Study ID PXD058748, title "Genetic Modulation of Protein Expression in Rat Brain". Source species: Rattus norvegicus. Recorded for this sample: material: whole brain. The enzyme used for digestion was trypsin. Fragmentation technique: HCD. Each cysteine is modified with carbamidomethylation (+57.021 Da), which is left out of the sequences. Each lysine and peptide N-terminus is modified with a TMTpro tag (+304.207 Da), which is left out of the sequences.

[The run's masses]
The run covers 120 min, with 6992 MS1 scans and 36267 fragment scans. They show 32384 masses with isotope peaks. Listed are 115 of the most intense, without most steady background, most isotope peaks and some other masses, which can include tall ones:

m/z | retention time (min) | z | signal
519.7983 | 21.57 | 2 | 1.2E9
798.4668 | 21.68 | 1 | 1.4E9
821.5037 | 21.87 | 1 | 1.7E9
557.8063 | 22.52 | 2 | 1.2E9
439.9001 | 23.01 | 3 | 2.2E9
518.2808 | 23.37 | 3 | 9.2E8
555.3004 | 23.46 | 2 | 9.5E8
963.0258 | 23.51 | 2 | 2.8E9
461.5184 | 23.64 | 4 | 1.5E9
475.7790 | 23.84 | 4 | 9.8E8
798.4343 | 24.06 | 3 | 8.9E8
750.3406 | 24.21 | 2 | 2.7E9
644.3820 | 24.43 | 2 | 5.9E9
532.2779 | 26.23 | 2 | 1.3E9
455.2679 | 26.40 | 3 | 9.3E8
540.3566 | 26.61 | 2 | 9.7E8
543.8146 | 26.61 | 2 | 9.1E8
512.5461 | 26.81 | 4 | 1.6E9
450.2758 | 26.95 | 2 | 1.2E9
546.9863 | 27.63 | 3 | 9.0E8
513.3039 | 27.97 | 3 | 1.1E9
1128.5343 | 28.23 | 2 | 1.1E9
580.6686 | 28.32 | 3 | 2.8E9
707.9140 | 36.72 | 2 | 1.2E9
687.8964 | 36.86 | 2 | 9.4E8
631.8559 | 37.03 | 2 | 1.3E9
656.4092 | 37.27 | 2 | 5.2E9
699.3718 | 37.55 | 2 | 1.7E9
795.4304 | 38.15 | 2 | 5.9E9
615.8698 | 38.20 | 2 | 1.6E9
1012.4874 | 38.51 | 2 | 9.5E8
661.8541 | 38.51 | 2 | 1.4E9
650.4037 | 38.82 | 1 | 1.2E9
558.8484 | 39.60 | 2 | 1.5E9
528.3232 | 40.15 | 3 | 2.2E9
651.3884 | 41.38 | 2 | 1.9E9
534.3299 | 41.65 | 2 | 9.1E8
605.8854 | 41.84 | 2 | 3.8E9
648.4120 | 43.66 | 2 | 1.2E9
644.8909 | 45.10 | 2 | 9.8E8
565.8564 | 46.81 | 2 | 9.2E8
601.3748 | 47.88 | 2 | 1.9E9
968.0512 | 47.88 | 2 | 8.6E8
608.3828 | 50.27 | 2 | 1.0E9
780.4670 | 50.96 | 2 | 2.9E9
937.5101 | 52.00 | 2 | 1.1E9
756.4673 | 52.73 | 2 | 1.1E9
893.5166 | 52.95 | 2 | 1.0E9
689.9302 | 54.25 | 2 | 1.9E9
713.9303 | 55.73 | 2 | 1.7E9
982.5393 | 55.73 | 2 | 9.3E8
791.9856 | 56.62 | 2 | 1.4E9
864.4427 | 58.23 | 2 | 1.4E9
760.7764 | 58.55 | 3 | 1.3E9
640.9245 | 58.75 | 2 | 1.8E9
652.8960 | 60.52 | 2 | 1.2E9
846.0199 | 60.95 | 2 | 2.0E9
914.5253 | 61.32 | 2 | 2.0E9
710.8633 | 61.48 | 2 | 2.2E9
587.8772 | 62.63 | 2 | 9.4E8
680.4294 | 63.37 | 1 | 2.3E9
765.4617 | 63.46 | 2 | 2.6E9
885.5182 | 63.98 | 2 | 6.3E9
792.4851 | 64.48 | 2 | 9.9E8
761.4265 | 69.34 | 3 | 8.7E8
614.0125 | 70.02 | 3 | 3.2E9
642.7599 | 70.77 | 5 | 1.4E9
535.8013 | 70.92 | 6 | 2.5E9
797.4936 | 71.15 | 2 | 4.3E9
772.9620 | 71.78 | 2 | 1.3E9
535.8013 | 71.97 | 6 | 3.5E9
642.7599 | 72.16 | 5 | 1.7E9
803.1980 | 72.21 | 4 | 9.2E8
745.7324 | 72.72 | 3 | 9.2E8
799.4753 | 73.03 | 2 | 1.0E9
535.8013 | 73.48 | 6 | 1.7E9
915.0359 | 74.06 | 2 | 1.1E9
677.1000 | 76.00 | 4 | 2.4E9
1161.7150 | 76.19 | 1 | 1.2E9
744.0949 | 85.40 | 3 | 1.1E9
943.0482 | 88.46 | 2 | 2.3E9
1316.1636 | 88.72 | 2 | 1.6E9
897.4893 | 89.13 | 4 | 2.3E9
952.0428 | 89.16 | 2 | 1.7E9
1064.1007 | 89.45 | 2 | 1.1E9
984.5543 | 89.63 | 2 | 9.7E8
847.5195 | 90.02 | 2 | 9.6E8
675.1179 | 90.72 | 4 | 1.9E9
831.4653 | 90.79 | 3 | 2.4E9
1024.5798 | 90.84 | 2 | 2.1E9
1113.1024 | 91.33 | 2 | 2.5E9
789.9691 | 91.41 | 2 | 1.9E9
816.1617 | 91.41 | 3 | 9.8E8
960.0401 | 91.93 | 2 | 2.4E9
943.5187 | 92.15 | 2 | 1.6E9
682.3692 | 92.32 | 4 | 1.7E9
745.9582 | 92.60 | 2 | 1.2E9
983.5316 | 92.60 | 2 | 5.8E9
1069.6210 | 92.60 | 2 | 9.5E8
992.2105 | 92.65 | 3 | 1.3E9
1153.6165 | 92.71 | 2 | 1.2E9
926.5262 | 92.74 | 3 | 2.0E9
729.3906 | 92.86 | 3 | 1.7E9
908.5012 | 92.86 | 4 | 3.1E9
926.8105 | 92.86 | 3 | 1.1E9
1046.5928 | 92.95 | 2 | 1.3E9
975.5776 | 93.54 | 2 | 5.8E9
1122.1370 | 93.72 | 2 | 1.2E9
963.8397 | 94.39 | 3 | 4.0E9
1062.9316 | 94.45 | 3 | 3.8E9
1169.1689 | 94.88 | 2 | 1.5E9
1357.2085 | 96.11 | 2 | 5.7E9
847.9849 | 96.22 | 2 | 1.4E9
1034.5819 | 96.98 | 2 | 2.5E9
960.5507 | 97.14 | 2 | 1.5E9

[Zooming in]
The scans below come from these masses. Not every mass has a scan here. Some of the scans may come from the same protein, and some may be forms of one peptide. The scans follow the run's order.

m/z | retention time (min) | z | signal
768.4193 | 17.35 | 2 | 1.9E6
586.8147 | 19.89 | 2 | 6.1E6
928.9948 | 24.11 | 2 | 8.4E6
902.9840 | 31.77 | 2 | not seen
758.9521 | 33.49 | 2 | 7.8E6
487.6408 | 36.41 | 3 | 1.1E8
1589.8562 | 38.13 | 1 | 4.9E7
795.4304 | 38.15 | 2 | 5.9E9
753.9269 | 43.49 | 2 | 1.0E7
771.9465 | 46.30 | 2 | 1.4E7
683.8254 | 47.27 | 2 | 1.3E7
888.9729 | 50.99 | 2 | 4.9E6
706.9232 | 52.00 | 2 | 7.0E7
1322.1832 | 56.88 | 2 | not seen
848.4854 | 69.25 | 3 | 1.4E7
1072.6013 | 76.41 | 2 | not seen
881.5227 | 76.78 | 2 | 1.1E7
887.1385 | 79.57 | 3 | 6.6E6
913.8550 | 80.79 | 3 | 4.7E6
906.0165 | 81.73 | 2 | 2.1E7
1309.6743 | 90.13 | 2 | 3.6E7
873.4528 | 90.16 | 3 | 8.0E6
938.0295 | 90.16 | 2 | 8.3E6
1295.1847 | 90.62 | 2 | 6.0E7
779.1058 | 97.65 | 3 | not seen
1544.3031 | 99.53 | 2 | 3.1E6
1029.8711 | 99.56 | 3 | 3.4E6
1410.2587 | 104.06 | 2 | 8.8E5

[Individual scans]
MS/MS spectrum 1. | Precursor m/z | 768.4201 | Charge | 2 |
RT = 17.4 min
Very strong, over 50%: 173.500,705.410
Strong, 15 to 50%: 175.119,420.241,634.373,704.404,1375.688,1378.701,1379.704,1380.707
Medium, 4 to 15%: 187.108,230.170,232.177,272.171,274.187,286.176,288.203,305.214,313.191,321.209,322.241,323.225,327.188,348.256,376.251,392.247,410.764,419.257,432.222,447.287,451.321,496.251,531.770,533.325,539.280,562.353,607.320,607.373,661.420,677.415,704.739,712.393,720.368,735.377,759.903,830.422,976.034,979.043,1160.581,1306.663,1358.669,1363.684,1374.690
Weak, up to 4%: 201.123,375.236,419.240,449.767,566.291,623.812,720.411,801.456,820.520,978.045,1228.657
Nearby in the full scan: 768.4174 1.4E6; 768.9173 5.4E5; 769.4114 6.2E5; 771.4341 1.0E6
Assignments: 175.119: y1, 274.187: y2, 375.236: y3, 801.456: y7, 1160.581: y10, 376.251: b1, 447.287: b2, 607.320: b3, 735.377: b4, 348.256: a1, 759.903: precursor-NH3++, 305.214: cleaved tag
Candidate peptides:
#1 AACQQQAVTVR | fairly high, 90%
From: PAXX, non-homologous end joining factor (Paxx, A0A0G2QC22)

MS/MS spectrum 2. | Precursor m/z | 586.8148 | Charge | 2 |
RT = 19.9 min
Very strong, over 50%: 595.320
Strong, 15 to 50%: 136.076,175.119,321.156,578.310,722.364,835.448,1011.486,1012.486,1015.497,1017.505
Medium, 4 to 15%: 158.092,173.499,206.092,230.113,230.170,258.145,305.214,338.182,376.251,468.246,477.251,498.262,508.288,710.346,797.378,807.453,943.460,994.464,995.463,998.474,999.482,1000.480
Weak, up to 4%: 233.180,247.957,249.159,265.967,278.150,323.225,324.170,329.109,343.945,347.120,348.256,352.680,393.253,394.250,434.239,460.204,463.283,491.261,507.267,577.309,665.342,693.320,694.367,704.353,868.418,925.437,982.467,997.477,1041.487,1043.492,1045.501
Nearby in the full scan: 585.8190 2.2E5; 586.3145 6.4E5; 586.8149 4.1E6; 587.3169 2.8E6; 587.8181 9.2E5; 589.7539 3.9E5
Assignments: 175.119: y1, 338.182: y2, 508.288: y4, 595.320: y5, 710.346: y6, 797.378: y7, 376.251: b1, 463.283: b2, 578.310: b3, 665.342: b4, 722.364: b5, 835.448: b6, 158.092: y1-NH3, 321.156: y2-NH3, 434.239: y3-NH3, 491.261: y4-NH3, 577.309: y5-H2O, 693.320: y6-NH3, 704.353: b5-H2O, 348.256: a1, 694.367: a5, 807.453: a6, 258.145: SGL internal, 347.120: SDSG internal, 136.076: immonium Y, 305.214: cleaved tag
Candidate peptides:
#1 ASDSGLYR | high, 99%
From: Neurocan core protein (Ncan, P55067)

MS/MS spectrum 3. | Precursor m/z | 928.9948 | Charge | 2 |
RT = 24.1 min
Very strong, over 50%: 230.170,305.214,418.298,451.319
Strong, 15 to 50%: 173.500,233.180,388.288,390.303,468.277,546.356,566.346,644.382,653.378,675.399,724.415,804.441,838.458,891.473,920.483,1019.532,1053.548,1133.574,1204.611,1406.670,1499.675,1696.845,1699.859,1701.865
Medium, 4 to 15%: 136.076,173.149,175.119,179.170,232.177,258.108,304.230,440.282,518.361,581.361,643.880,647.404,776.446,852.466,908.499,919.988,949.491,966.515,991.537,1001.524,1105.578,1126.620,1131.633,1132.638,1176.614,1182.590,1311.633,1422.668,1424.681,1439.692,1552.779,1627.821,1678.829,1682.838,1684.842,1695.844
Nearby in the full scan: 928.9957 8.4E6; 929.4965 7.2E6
Assignments: 451.319: y1, 566.346: y2, 653.378: y3, 724.415: y4, 838.458: y5, 966.515: y6, 1053.548: y7, 1182.590: y8, 1311.633: y9, 1439.692: y10, 418.298: b1, 546.356: b2, 675.399: b3, 804.441: b4, 891.473: b5, 1019.532: b6, 1133.574: b7, 1204.611: b8, 1406.670: b10, 949.491: y6-NH3, 1422.668: y10-NH3, 1001.524: b6-H2O, 390.303: a1, 518.361: a2, 647.404: a3, 776.446: a4, 991.537: a6, 1105.578: a7, 1176.614: a8, 919.988: precursor-H2O++, 920.483: precursor-NH3++, 258.108: QE internal, 305.214: cleaved tag
Candidate peptides:
#1 LQEESQNASDK | high, 99%
From: Signal-induced proliferation-associated 1-like protein 1 (Sipa1l1, O35412)

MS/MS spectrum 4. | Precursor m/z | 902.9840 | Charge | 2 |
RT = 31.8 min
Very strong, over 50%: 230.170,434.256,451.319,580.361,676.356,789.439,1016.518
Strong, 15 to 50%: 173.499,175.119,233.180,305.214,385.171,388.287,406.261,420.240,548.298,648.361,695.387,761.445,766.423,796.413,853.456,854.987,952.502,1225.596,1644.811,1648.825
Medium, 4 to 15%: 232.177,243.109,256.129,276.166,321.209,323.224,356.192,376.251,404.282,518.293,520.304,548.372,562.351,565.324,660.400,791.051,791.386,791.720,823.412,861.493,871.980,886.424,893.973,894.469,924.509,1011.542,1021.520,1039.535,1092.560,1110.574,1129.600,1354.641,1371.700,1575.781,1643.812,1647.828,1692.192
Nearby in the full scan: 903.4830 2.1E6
Assignments: 451.319: y1, 580.361: y2, 695.387: y3, 766.423: y4, 853.456: y5, 1016.518: y6, 1129.600: y7, 1371.700: y9, 434.256: b1, 548.298: b2, 676.356: b3, 789.439: b4, 952.502: b5, 1039.535: b6, 1110.574: b7, 1225.596: b8, 1354.641: b9, 562.351: y2-H2O, 1021.520: b6-H2O, 1092.560: b7-H2O, 406.261: a1, 520.304: a2, 648.361: a3, 761.445: a4, 924.509: a5, 1011.542: a6, 893.973: precursor-H2O++, 894.469: precursor-NH3++, 243.109: NQ internal, 356.192: NQI internal, 305.214: cleaved tag
Candidate peptides:
#1 ENQIYSADEK | high, 99%
From: NF-kappa-B-activating protein (Nkap, Q4V7C9)

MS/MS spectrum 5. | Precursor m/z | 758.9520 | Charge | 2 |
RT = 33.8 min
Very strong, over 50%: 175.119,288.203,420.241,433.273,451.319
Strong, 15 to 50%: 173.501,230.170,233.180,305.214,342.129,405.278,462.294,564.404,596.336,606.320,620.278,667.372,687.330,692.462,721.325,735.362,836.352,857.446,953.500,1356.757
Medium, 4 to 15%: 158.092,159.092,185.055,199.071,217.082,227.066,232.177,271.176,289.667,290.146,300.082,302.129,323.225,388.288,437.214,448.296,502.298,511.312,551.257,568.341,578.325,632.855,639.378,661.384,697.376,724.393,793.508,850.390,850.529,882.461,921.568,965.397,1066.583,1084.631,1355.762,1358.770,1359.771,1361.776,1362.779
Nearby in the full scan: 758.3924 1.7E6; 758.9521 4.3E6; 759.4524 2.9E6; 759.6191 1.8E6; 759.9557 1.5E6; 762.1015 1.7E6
Assignments: 451.319: y1, 564.404: y2, 692.462: y4, 793.508: y5, 850.529: y6, 921.568: y7, 1084.631: y8, 433.273: b1, 596.336: b2, 667.372: b3, 724.393: b4, 882.461: b6, 953.500: b7, 1066.583: b8, 578.325: b2-H2O, 405.278: a1, 568.341: a2, 639.378: a3, 305.214: cleaved tag
Candidate peptides:
#1 QYAGTGALK | high, 99%
From: Phosphatidylinositol-3-phosphatase SAC1 (Sacm1l, Q9ES21)

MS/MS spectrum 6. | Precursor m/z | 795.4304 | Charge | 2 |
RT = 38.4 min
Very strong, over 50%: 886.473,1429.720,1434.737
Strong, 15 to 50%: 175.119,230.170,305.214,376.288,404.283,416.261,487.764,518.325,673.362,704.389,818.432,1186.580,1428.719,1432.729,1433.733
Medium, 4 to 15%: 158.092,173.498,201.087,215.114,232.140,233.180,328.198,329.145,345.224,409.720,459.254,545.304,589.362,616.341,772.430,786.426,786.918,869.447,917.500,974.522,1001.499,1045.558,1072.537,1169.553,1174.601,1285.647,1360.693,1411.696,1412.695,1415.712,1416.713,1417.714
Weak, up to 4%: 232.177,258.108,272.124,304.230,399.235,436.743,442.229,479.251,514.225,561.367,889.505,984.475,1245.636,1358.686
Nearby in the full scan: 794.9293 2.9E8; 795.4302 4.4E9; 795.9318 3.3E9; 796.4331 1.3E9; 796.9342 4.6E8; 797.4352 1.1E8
Assignments: 175.119: y1, 232.140: y2, 345.224: y3, 416.261: y4, 545.304: y5, 616.341: y6, 673.362: y7, 772.430: y8, 886.473: y9, 1001.499: y10, 1072.537: y11, 1186.580: y12, 404.283: b1, 518.325: b2, 589.362: b3, 704.389: b4, 818.432: b5, 917.500: b6, 974.522: b7, 1045.558: b8, 1174.601: b9, 1245.636: b10, 158.092: y1-NH3, 215.114: y2-NH3, 328.198: y3-NH3, 399.235: y4-NH3, 869.447: y9-NH3, 984.475: y10-NH3, 1169.553: y12-NH3, 376.288: a1, 561.367: a3, 889.505: a6, 786.426: precursor-H2O++, 786.918: precursor-NH3++, 201.087: AE internal, 258.108: GAE internal, 272.124: AEA internal, 329.145: DNV internal, 305.214: cleaved tag
Candidate peptides:
#1 VNADNVGAEALGR | high, 99%
From: Hemoglobin subunit beta-2 (P11517) (or a close relative)

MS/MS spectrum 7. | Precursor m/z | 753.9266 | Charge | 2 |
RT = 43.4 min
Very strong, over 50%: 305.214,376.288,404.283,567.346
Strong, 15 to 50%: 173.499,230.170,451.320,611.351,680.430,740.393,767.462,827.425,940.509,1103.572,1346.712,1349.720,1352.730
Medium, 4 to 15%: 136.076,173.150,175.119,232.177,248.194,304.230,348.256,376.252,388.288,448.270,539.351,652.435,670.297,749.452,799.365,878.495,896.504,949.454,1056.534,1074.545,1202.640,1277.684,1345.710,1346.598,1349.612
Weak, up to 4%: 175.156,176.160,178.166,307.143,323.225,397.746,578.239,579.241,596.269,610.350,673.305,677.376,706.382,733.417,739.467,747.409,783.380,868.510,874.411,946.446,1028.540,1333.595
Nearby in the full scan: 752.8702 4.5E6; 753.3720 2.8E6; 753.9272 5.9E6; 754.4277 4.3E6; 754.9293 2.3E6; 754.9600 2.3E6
Assignments: 451.320: y1, 611.351: y2, 740.393: y3, 827.425: y4, 940.509: y5, 1103.572: y6, 404.283: b1, 567.346: b2, 680.430: b3, 767.462: b4, 896.504: b5, 1056.534: b6, 749.452: b4-H2O, 878.495: b5-H2O, 376.288: a1, 539.351: a2, 652.435: a3, 739.467: a4, 868.510: a5, 1028.540: a6, 136.076: immonium Y, 305.214: cleaved tag
Candidate peptides:
#1 VYLSECK | high, 99%
From: Plasminogen (Plg, Q01177)

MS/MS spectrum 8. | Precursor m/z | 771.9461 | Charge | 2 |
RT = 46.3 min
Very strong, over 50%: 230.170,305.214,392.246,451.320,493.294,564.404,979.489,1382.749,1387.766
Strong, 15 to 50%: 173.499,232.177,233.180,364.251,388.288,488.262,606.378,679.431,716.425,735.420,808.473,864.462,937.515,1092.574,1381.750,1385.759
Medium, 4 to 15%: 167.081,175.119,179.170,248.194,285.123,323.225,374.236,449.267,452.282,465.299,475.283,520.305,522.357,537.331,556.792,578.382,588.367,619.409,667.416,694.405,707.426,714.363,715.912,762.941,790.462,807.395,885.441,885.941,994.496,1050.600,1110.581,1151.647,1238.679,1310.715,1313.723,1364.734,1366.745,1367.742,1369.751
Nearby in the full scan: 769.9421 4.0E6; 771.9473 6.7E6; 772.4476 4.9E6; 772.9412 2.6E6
Assignments: 451.320: y1, 564.404: y2, 679.431: y3, 808.473: y4, 937.515: y5, 1050.600: y6, 1151.647: y7, 392.246: b1, 493.294: b2, 606.378: b3, 735.420: b4, 864.462: b5, 979.489: b6, 1092.574: b7, 790.462: y4-H2O, 475.283: b2-H2O, 588.367: b3-H2O, 364.251: a1, 465.299: a2, 578.382: a3, 707.426: a4, 762.941: precursor-H2O++, 305.214: cleaved tag
Candidate peptides:
#1 STIEEDLK | high, 99%
From: Signal-induced proliferation-associated 1-like protein 1 (Sipa1l1, O35412)

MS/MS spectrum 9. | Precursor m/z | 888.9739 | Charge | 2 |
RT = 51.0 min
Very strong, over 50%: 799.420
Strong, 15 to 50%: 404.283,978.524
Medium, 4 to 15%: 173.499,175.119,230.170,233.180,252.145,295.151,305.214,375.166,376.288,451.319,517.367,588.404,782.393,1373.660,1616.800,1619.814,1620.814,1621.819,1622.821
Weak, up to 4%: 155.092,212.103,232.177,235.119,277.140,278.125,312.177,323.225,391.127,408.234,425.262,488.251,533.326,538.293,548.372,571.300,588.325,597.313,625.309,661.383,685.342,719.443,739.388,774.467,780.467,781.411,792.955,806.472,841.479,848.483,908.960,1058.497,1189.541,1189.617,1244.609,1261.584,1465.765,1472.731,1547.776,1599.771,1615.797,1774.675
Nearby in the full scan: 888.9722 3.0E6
Assignments: 175.119: y1, 312.177: y2, 425.262: y3, 588.325: y4, 799.420: y6, 1058.497: y9, 1189.541: y10, 1373.660: y12, 404.283: b1, 517.367: b2, 588.404: b3, 719.443: b4, 806.472: b5, 978.524: b7, 1189.617: b9, 1465.765: b11, 295.151: y2-NH3, 408.234: y3-NH3, 571.300: y4-NH3, 685.342: y5-NH3, 782.393: y6-NH3, 376.288: a1, 212.103: PN internal, 375.166: PNY internal, 391.127: MSGD internal, 488.251: PNYL internal, 625.309: PNYLH internal, 305.214: cleaved tag
Candidate peptides:
#1 VLAMSGDPNYLHR | high, 99%
From: Protein phosphatase 2 scaffold subunit A alpha (Ppp2r1a, A0ABK0M661)

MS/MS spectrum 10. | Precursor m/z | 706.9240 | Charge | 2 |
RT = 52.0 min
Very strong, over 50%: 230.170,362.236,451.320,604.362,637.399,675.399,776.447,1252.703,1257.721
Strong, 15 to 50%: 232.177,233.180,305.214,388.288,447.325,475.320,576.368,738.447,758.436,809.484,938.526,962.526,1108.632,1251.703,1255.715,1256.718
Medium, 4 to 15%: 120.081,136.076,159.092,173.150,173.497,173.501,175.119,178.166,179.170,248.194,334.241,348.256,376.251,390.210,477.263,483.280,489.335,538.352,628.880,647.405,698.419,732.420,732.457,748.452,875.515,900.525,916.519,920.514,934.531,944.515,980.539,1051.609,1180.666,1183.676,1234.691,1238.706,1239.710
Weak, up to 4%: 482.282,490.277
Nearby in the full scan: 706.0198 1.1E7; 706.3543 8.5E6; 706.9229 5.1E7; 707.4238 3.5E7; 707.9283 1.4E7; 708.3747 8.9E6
Assignments: 451.320: y1, 637.399: y2, 738.447: y3, 809.484: y4, 938.526: y5, 1051.609: y6, 362.236: b1, 475.320: b2, 604.362: b3, 675.399: b4, 776.447: b5, 962.526: b6, 920.514: y5-H2O, 758.436: b5-H2O, 944.515: b6-H2O, 334.241: a1, 447.325: a2, 576.368: a3, 647.405: a4, 748.452: a5, 934.531: a6, 159.092: immonium W, 305.214: cleaved tag
Candidate peptides:
#1 GLEATWK | high, 99%
From: Lysosome-associated membrane glycoprotein 5 (Lamp5, Q5PPI4)

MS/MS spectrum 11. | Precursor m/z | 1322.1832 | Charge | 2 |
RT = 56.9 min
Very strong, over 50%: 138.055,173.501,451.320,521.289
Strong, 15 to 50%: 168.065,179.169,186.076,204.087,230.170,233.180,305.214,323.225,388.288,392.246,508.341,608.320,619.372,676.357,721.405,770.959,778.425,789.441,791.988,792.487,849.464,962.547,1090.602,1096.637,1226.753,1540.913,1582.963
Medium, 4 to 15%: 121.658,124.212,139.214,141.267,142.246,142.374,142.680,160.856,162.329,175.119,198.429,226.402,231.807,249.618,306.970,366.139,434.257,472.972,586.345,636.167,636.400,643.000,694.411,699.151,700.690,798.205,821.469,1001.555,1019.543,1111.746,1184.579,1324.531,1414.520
Assignments: 451.320: y1, 508.341: y2, 636.400: y3, 392.246: b1, 521.289: b2, 608.320: b3, 721.405: b4, 778.425: b5, 849.464: b6, 962.547: b7, 1090.602: b8, 619.372: y3-NH3, 821.469: a6, 305.214: cleaved tag
Candidate peptides:
#1 SESIGALQIEQSEESDQGK | high, 99%
From: protein-tyrosine-phosphatase (Ptprd, A0ABK0L429)

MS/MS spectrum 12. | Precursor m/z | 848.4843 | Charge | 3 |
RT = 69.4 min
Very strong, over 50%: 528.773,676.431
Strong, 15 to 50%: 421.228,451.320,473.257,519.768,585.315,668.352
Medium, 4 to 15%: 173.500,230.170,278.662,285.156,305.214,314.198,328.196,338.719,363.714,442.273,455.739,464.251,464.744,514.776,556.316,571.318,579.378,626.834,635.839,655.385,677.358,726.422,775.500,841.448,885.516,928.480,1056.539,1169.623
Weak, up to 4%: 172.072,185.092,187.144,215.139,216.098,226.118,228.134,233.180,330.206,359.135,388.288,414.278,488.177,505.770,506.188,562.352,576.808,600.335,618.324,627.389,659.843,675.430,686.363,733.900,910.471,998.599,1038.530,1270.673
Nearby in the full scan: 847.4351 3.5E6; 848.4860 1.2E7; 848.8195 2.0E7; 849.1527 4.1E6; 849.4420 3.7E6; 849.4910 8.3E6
Assignments: 451.320: y1, 579.378: y2, 676.431: y3, 338.719: y3++, 775.500: y4, 442.273: b1, 556.316: b2, 278.662: b2++, 655.385: b3, 328.196: b3++, 726.422: b4, 363.714: b4++, 841.448: b5, 421.228: b5++, 928.480: b6, 464.744: b6++, 1056.539: b7, 528.773: b7++, 1169.623: b8, 585.315: b8++, 1270.673: b9, 635.839: b9++, 686.363: b10++, 562.352: y2-NH3, 330.206: y3-NH3++, 910.471: b6-H2O, 455.739: b6-H2O++, 1038.530: b7-H2O, 519.768: b7-H2O++, 576.808: b8-NH3++, 626.834: b9-H2O++, 677.358: b10-H2O++, 733.900: b11-H2O++, 414.278: a1, 627.389: a3, 172.072: GN internal, 187.144: IT-CO internal, 215.139: IT internal, 216.098: SQ internal, 226.118: PQ internal, 228.134: NL internal, 285.156: NVA internal, 305.214: cleaved tag
Candidate peptides:
#1 HNVADSQITTIGNLVPQK | high, 99%
From: protein-tyrosine-phosphatase (Ptprd, A0ABK0L429)

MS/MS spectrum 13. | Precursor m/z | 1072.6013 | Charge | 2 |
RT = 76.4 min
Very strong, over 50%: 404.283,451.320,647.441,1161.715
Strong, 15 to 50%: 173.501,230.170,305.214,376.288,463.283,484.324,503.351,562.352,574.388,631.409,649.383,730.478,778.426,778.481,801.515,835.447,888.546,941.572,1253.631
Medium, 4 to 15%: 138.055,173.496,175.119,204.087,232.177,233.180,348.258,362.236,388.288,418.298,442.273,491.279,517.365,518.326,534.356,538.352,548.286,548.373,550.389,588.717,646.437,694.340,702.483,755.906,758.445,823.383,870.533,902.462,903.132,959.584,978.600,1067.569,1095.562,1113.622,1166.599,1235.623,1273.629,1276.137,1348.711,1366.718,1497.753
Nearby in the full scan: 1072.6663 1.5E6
Assignments: 451.320: y1, 550.389: y2, 647.441: y3, 778.481: y4, 978.600: y6, 362.236: b1, 463.283: b2, 562.352: b3, 649.383: b4, 778.426: b5, 835.447: b6, 1095.562: b8, 1166.599: b9, 1253.631: b10, 1366.718: b11, 1497.753: b12, 1235.623: b10-H2O, 1348.711: b11-H2O, 534.356: a3, 1067.569: a8, 305.214: cleaved tag
Candidate peptides:
#1 GTVSEGPYASLMPVK | high, 99%
From: Phosphatidylinositol 4-phosphate 5-kinase type-1 alpha (Pip5k1a, D3ZSI8)

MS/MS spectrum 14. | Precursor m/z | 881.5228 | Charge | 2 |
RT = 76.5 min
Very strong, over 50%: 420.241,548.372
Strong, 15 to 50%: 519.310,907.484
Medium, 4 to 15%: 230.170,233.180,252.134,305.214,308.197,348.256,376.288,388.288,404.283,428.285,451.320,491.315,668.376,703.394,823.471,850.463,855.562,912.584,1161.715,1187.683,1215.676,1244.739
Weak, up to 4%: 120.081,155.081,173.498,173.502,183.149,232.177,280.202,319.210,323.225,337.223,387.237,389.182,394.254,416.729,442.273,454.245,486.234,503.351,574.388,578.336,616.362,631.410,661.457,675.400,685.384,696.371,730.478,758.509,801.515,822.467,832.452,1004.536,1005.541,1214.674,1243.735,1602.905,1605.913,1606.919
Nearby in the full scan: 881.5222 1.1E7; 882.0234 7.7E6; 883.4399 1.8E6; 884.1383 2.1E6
Assignments: 451.320: y1, 548.372: y2, 661.457: y3, 758.509: y4, 855.562: y5, 428.285: y5++, 912.584: y6, 1243.735: y9, 420.241: b1, 519.310: b2, 616.362: b3, 703.394: b4, 850.463: b5, 907.484: b6, 1004.536: b7, 1214.674: b9, 685.384: b4-H2O, 832.452: b5-H2O, 491.315: a2, 675.400: a4, 822.467: a5, 155.081: GP internal, 252.134: GPP internal, 308.197: PPI internal, 389.182: PSFG internal, 486.234: PSFGP internal, 120.081: immonium F, 305.214: cleaved tag, 823.471: a5 isotope
Candidate peptides:
#1 DVPSFGPPIPK | high, 99%
From: Signal-induced proliferation-associated 1-like protein 1 (Sipa1l1, O35412)

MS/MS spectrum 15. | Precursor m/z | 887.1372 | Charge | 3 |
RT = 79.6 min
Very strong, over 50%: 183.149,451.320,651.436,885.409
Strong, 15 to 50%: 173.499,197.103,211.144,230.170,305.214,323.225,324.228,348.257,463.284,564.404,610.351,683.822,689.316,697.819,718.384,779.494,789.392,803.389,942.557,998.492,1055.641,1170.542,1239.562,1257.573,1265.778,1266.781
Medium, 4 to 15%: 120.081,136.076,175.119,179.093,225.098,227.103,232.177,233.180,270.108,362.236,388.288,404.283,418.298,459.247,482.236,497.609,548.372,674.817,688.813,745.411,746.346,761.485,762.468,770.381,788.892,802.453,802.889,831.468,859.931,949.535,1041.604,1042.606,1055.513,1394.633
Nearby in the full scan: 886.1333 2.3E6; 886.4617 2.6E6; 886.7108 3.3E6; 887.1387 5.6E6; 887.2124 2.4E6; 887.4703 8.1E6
Assignments: 451.320: y1, 564.404: y2, 651.436: y3, 779.494: y4, 942.557: y5, 1055.641: y6, 1265.778: y8, 831.468: y12++, 362.236: b1, 463.284: b2, 610.351: b3, 770.381: b4, 885.409: b5, 998.492: b6, 1055.513: b7, 1170.542: b8, 1257.573: b9, 1394.633: b10, 697.819: b10++, 746.346: b11++, 802.889: b12++, 761.485: y4-H2O, 762.468: y4-NH3, 1239.562: b9-H2O, 688.813: b10-H2O++, 183.149: PI-CO internal, 197.103: SH-CO internal, 211.144: PI internal, 225.098: SH internal, 324.228: PIL internal, 120.081: immonium F, 136.076: immonium Y, 305.214: cleaved tag, 689.316: b10-H2O++ isotope, 803.389: b12++ isotope, 1266.781: y8 isotope
Candidate peptides:
#1 GTFCDLGDSHPILYQSLK | high, 99%
From: Ubiquitin-protein ligase E3A (Ube3a, A0ABK0L068)

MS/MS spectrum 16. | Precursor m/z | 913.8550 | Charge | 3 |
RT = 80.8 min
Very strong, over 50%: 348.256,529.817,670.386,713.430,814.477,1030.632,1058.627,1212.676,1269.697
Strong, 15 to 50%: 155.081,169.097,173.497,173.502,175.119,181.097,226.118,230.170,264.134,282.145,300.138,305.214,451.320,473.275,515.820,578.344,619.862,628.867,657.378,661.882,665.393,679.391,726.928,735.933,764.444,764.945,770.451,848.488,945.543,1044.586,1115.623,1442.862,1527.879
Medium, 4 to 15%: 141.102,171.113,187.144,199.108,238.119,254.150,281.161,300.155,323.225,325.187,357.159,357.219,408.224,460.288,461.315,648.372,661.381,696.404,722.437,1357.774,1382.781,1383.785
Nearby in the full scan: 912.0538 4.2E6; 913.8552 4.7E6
Assignments: 175.119: y1, 460.288: y4, 713.430: y7, 357.219: y7++, 814.477: y8, 1044.586: y10, 1115.623: y11, 1212.676: y12, 1269.697: y13, 1382.781: y14, 461.315: b1, 945.543: b7, 473.275: b7++, 1058.627: b8, 529.817: b8++, 578.344: b9++, 628.867: b10++, 1357.774: b11, 679.391: b11++, 735.933: b12++, 1527.879: b13, 764.444: b13++, 848.488: b15++, 696.404: y7-NH3, 619.862: b10-H2O++, 670.386: b11-H2O++, 726.928: b12-H2O++, 1030.632: a8, 141.102: PA-CO internal, 155.081: GP internal, 169.097: PA internal, 171.113: GL internal, 181.097: PT-H2O internal, 199.108: PT internal, 226.118: GPA internal, 254.150: PGV internal, 282.145: PTT-H2O internal, 300.138: PAM internal, 300.155: PTT internal, 325.187: PGVA internal, 357.159: GPAM internal, 305.214: cleaved tag, 764.945: b13++ isotope, 1383.785: y14 isotope
Candidate peptides:
#1 RPASTAGLPTTLGPAMVTPGVATIR | high, 99%
From: MTSS I-BAR domain containing 1 (Mtss1, A0ABK0LKU5)

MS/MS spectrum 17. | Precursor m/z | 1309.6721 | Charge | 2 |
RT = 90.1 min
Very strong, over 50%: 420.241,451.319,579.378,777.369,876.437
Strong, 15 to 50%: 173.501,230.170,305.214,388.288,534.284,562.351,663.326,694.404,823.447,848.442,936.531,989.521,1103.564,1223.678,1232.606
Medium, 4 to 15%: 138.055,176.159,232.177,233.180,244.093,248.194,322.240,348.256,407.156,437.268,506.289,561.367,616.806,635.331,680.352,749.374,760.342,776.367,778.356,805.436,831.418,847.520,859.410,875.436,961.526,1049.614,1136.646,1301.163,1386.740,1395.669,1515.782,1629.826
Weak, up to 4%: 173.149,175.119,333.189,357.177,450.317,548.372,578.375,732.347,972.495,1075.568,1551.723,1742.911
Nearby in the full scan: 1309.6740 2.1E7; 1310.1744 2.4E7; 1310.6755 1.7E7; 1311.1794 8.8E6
Assignments: 451.319: y1, 579.378: y2, 694.404: y3, 823.447: y4, 936.531: y5, 1049.614: y6, 1136.646: y7, 1223.678: y8, 1386.740: y9, 1515.782: y10, 1629.826: y11, 1742.911: y12, 420.241: b1, 534.284: b2, 663.326: b3, 777.369: b4, 876.437: b5, 989.521: b6, 1103.564: b7, 1232.606: b8, 1395.669: b9, 561.367: y2-H2O, 562.351: y2-NH3, 805.436: y4-H2O, 760.342: b4-NH3, 859.410: b5-NH3, 972.495: b6-NH3, 1551.723: b11-H2O, 506.289: a2, 635.331: a3, 749.374: a4, 848.442: a5, 961.526: a6, 1075.568: a7, 1301.163: precursor-NH3++, 244.093: NE internal, 357.177: INE internal, 407.156: NEY internal, 305.214: cleaved tag
Candidate peptides:
#1 DNENVINEYSSILEDQK | high, 99%
From: Fibrinogen beta chain (Fgb, P14480)

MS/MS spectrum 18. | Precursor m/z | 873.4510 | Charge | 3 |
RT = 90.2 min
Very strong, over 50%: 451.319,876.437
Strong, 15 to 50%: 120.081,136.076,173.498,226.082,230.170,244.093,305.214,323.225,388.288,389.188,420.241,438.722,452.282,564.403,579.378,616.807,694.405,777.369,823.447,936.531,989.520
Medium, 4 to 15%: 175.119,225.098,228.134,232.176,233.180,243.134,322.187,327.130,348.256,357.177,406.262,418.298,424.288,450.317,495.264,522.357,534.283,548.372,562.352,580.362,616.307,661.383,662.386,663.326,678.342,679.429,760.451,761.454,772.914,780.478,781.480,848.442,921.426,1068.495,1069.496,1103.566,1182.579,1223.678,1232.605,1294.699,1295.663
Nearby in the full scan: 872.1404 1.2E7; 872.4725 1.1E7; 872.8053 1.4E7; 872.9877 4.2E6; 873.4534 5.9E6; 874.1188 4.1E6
The same neutral mass as scan 17, at another charge and at about the same time. The peaks in common include scan 17's b7, b8, y1, y2, y3, y4, y5 and y8.
Assignments: 451.319: y1, 579.378: y2, 694.405: y3, 823.447: y4, 936.531: y5, 1223.678: y8, 420.241: b1, 534.283: b2, 663.326: b3, 777.369: b4, 876.437: b5, 989.520: b6, 1103.566: b7, 1232.605: b8, 562.352: y2-NH3, 848.442: a5, 226.082: NE-H2O internal, 228.134: IN internal, 243.134: LE internal, 244.093: NE internal, 357.177: INE internal, 136.076: immonium Y, 305.214: cleaved tag
Candidate peptides:
#1 DNENVINEYSSILEDQK | high, 99%
From: Fibrinogen beta chain (Fgb, P14480)

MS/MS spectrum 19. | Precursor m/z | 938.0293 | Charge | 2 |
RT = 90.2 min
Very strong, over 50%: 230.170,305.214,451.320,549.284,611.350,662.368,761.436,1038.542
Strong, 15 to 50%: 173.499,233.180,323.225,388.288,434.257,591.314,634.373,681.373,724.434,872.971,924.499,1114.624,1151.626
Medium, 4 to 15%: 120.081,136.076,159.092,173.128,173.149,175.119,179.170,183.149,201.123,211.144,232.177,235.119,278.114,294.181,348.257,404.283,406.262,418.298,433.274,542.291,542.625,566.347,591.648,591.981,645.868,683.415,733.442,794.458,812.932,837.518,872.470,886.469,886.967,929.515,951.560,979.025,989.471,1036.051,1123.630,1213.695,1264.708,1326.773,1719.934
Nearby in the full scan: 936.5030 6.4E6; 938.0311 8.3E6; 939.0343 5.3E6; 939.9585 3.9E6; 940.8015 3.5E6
Assignments: 451.320: y1, 611.350: y2, 724.434: y3, 837.518: y4, 951.560: y5, 1114.624: y6, 1213.695: y7, 1326.773: y8, 434.257: b1, 549.284: b2, 662.368: b3, 761.436: b4, 924.499: b5, 1038.542: b6, 1151.626: b7, 1264.708: b8, 406.262: a1, 634.373: a3, 733.442: a4, 1123.630: a7, 929.515: precursor-NH3++, 278.114: YN internal, 136.076: immonium Y, 305.214: cleaved tag
Candidate peptides:
#1 EDLVYNIICK | high, 99%
From: receptor protein-tyrosine kinase (Ephb2, F1MAJ0)

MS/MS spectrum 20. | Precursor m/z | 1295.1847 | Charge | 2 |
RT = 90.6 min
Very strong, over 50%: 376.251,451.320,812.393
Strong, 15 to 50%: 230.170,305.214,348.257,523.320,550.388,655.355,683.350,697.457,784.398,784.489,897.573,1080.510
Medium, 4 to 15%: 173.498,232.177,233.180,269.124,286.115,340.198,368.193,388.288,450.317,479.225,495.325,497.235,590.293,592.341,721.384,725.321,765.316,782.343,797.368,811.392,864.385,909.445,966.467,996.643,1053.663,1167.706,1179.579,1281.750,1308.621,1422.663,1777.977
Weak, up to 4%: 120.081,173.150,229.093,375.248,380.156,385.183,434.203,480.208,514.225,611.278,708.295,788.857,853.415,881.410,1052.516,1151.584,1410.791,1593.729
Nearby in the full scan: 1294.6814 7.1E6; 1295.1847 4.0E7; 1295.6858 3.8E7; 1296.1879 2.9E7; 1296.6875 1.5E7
Assignments: 451.320: y1, 550.388: y2, 697.457: y3, 784.489: y4, 897.573: y5, 996.643: y6, 1053.663: y7, 1167.706: y8, 1281.750: y9, 1410.791: y10, 1777.977: y14, 376.251: b1, 523.320: b2, 683.350: b3, 812.393: b4, 909.445: b5, 966.467: b6, 1080.510: b7, 1179.579: b8, 1308.621: b9, 1422.663: b10, 1593.729: b12, 348.257: a1, 495.325: a2, 655.355: a3, 784.398: a4, 1052.516: a7, 1151.584: a8, 229.093: NN internal, 269.124: PGN internal, 286.115: NNG internal, 368.193: PGNV internal, 385.183: NNGV internal, 497.235: PGNVE internal, 611.278: PGNVEN internal, 120.081: immonium F, 305.214: cleaved tag
Candidate peptides:
#1 AFCEPGNVENNGVLSFVK | high, 99%
From: Tyrosine--tRNA ligase, cytoplasmic (Yars1, Q4KM49)

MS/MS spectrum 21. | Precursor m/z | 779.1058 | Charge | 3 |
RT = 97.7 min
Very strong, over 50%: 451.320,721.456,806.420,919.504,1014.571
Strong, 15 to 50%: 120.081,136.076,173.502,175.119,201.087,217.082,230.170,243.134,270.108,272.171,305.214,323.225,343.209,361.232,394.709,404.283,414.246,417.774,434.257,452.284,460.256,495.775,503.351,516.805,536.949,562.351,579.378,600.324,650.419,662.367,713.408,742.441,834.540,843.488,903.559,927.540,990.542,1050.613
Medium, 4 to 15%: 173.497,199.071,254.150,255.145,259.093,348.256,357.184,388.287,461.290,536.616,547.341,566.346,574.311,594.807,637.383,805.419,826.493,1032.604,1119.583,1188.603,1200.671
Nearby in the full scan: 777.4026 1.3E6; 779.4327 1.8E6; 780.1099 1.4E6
Assignments: 451.320: y1, 579.378: y2, 742.441: y3, 843.488: y4, 404.283: b1, 503.351: b2, 650.419: b3, 721.456: b4, 834.540: b5, 1050.613: b7, 562.351: y2-NH3, 903.559: b6-H2O, 1032.604: b7-H2O, 120.081: immonium F, 136.076: immonium Y, 305.214: cleaved tag
Candidate peptides:
#1 VVFAISELEEATYQK | high, 99%
From: Ganglioside-induced differentiation-associated-protein 2 (Gdap2, Q66H63)

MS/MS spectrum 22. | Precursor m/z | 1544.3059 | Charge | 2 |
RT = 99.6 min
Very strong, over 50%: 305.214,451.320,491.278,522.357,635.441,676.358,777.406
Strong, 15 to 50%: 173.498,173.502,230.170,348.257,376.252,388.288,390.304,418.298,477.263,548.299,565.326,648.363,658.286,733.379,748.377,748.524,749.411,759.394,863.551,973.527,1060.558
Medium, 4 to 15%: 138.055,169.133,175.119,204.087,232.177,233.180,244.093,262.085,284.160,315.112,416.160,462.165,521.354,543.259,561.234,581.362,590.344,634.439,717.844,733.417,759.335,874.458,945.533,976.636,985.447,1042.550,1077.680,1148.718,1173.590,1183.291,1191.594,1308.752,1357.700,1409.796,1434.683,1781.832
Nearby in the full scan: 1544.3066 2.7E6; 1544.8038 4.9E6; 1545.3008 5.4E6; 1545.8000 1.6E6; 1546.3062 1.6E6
Assignments: 451.320: y1, 522.357: y2, 635.441: y3, 748.524: y4, 863.551: y5, 976.636: y6, 1077.680: y7, 1148.718: y8, 1308.752: y9, 1409.796: y10, 376.252: b1, 491.278: b2, 548.299: b3, 676.358: b4, 777.406: b5, 874.458: b6, 973.527: b7, 1060.558: b8, 1191.594: b9, 1434.683: b11, 759.394: b5-H2O, 1042.550: b8-H2O, 1173.590: b9-H2O, 348.257: a1, 648.363: a4, 749.411: a5, 945.533: a7, 244.093: QD internal, 262.085: TC internal, 284.160: PVS internal, 462.165: SMQD internal, 543.259: PVSMQ internal, 658.286: PVSMQD internal, 305.214: cleaved tag
Candidate peptides:
#1 ADGQTPVSMQDMLTCATIDILAK | high, 99%
From: Cytochrome P450, family 46, subfamily a, polypeptide 1 (Cyp46a1, A0ABK0LFA2)

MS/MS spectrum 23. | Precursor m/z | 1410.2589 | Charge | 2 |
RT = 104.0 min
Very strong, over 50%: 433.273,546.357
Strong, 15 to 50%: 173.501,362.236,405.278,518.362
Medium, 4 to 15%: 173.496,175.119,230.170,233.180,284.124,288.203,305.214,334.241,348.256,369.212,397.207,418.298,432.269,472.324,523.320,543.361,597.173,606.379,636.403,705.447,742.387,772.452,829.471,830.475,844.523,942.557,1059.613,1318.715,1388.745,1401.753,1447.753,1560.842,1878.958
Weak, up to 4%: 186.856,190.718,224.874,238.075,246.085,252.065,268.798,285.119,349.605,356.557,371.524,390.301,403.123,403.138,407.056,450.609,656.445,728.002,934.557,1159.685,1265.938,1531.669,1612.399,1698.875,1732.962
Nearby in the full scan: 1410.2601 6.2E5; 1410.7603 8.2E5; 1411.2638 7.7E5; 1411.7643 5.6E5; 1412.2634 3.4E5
Assignments: 175.119: y1, 288.203: y2, 472.324: y4, 543.361: y5, 656.445: y6, 844.523: y8, 1059.613: y10, 1318.715: y12, 1447.753: y13, 1560.842: y14, 362.236: b1, 433.273: b2, 546.357: b3, 772.452: b5, 829.471: b6, 942.557: b7, 334.241: a1, 405.278: a2, 518.362: a3, 1401.753: precursor-NH3++, 284.124: PEG internal, 397.207: LPEG internal, 305.214: cleaved tag, 830.475: b6 isotope
Candidate peptides:
#1 GALPEGITSELECVTNSTLAAIIR | high, 99%
From: Wiskott-Aldrich syndrome protein family member (Wasf3, M0R7F3)

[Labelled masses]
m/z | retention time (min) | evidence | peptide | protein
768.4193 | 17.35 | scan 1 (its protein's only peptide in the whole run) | AACQQQAVTVR | Paxx (rests on one peptide)
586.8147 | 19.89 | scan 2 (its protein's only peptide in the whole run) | ASDSGLYR | Ncan (rests on one peptide)
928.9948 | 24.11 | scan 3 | LQEESQNASDK | Sipa1l1
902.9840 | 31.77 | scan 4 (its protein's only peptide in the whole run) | ENQIYSADEK | Nkap (rests on one peptide)
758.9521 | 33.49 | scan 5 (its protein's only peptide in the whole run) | QYAGTGALK | Sacm1l (rests on one peptide)
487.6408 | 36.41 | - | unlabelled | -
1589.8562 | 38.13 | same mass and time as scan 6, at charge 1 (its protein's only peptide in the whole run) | VNADNVGAEALGR | Hemoglobin subunit beta-2 (P11517) (or a close relative) (rests on one peptide)
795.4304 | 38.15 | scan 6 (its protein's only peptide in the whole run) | VNADNVGAEALGR | Hemoglobin subunit beta-2 (P11517) (or a close relative) (rests on one peptide)
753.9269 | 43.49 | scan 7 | VYLSECK | Plg
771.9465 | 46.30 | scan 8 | STIEEDLK | Sipa1l1
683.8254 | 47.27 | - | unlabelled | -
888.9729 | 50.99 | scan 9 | VLAMSGDPNYLHR | Ppp2r1a
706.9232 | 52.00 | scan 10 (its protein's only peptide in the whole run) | GLEATWK | Lamp5 (rests on one peptide)
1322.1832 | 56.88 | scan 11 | SESIGALQIEQSEESDQGK | Ptprd
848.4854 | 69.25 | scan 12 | HNVADSQITTIGNLVPQK | Ptprd
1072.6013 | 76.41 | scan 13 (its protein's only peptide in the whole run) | GTVSEGPYASLMPVK | Pip5k1a (rests on one peptide)
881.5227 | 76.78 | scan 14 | DVPSFGPPIPK | Sipa1l1
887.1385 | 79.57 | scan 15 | GTFCDLGDSHPILYQSLK | Ube3a
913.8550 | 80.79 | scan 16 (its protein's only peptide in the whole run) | RPASTAGLPTTLGPAMVTPGVATIR | Mtss1 (rests on one peptide)
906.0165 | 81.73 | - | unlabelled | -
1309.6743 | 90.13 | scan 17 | DNENVINEYSSILEDQK | Fgb
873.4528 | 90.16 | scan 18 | DNENVINEYSSILEDQK | Fgb
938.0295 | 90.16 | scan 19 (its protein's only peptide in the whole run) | EDLVYNIICK | Ephb2 (rests on one peptide)
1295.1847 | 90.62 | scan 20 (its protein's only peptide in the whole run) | AFCEPGNVENNGVLSFVK | Yars1 (rests on one peptide)
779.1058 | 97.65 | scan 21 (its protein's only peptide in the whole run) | VVFAISELEEATYQK | Gdap2 (rests on one peptide)
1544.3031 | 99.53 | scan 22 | ADGQTPVSMQDMLTCATIDILAK | Cyp46a1
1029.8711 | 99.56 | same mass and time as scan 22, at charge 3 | ADGQTPVSMQDMLTCATIDILAK | Cyp46a1
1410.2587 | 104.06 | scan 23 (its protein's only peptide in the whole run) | GALPEGITSELECVTNSTLAAIIR | Wasf3 (rests on one peptide)

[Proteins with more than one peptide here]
- Scans 3, 8 and 14: 3 peptides of Signal-induced proliferation-associated 1-like protein 1 (Sipa1l1, O35412). These scans cover residues 799-809, 1553-1560 and 1797-1807 of its 1822 residues.
- Scans 11 and 12: 2 peptides of protein-tyrosine-phosphatase (Ptprd, A0ABK0L429). These scans cover residues 187-205 and 466-483 of its 1512 residues.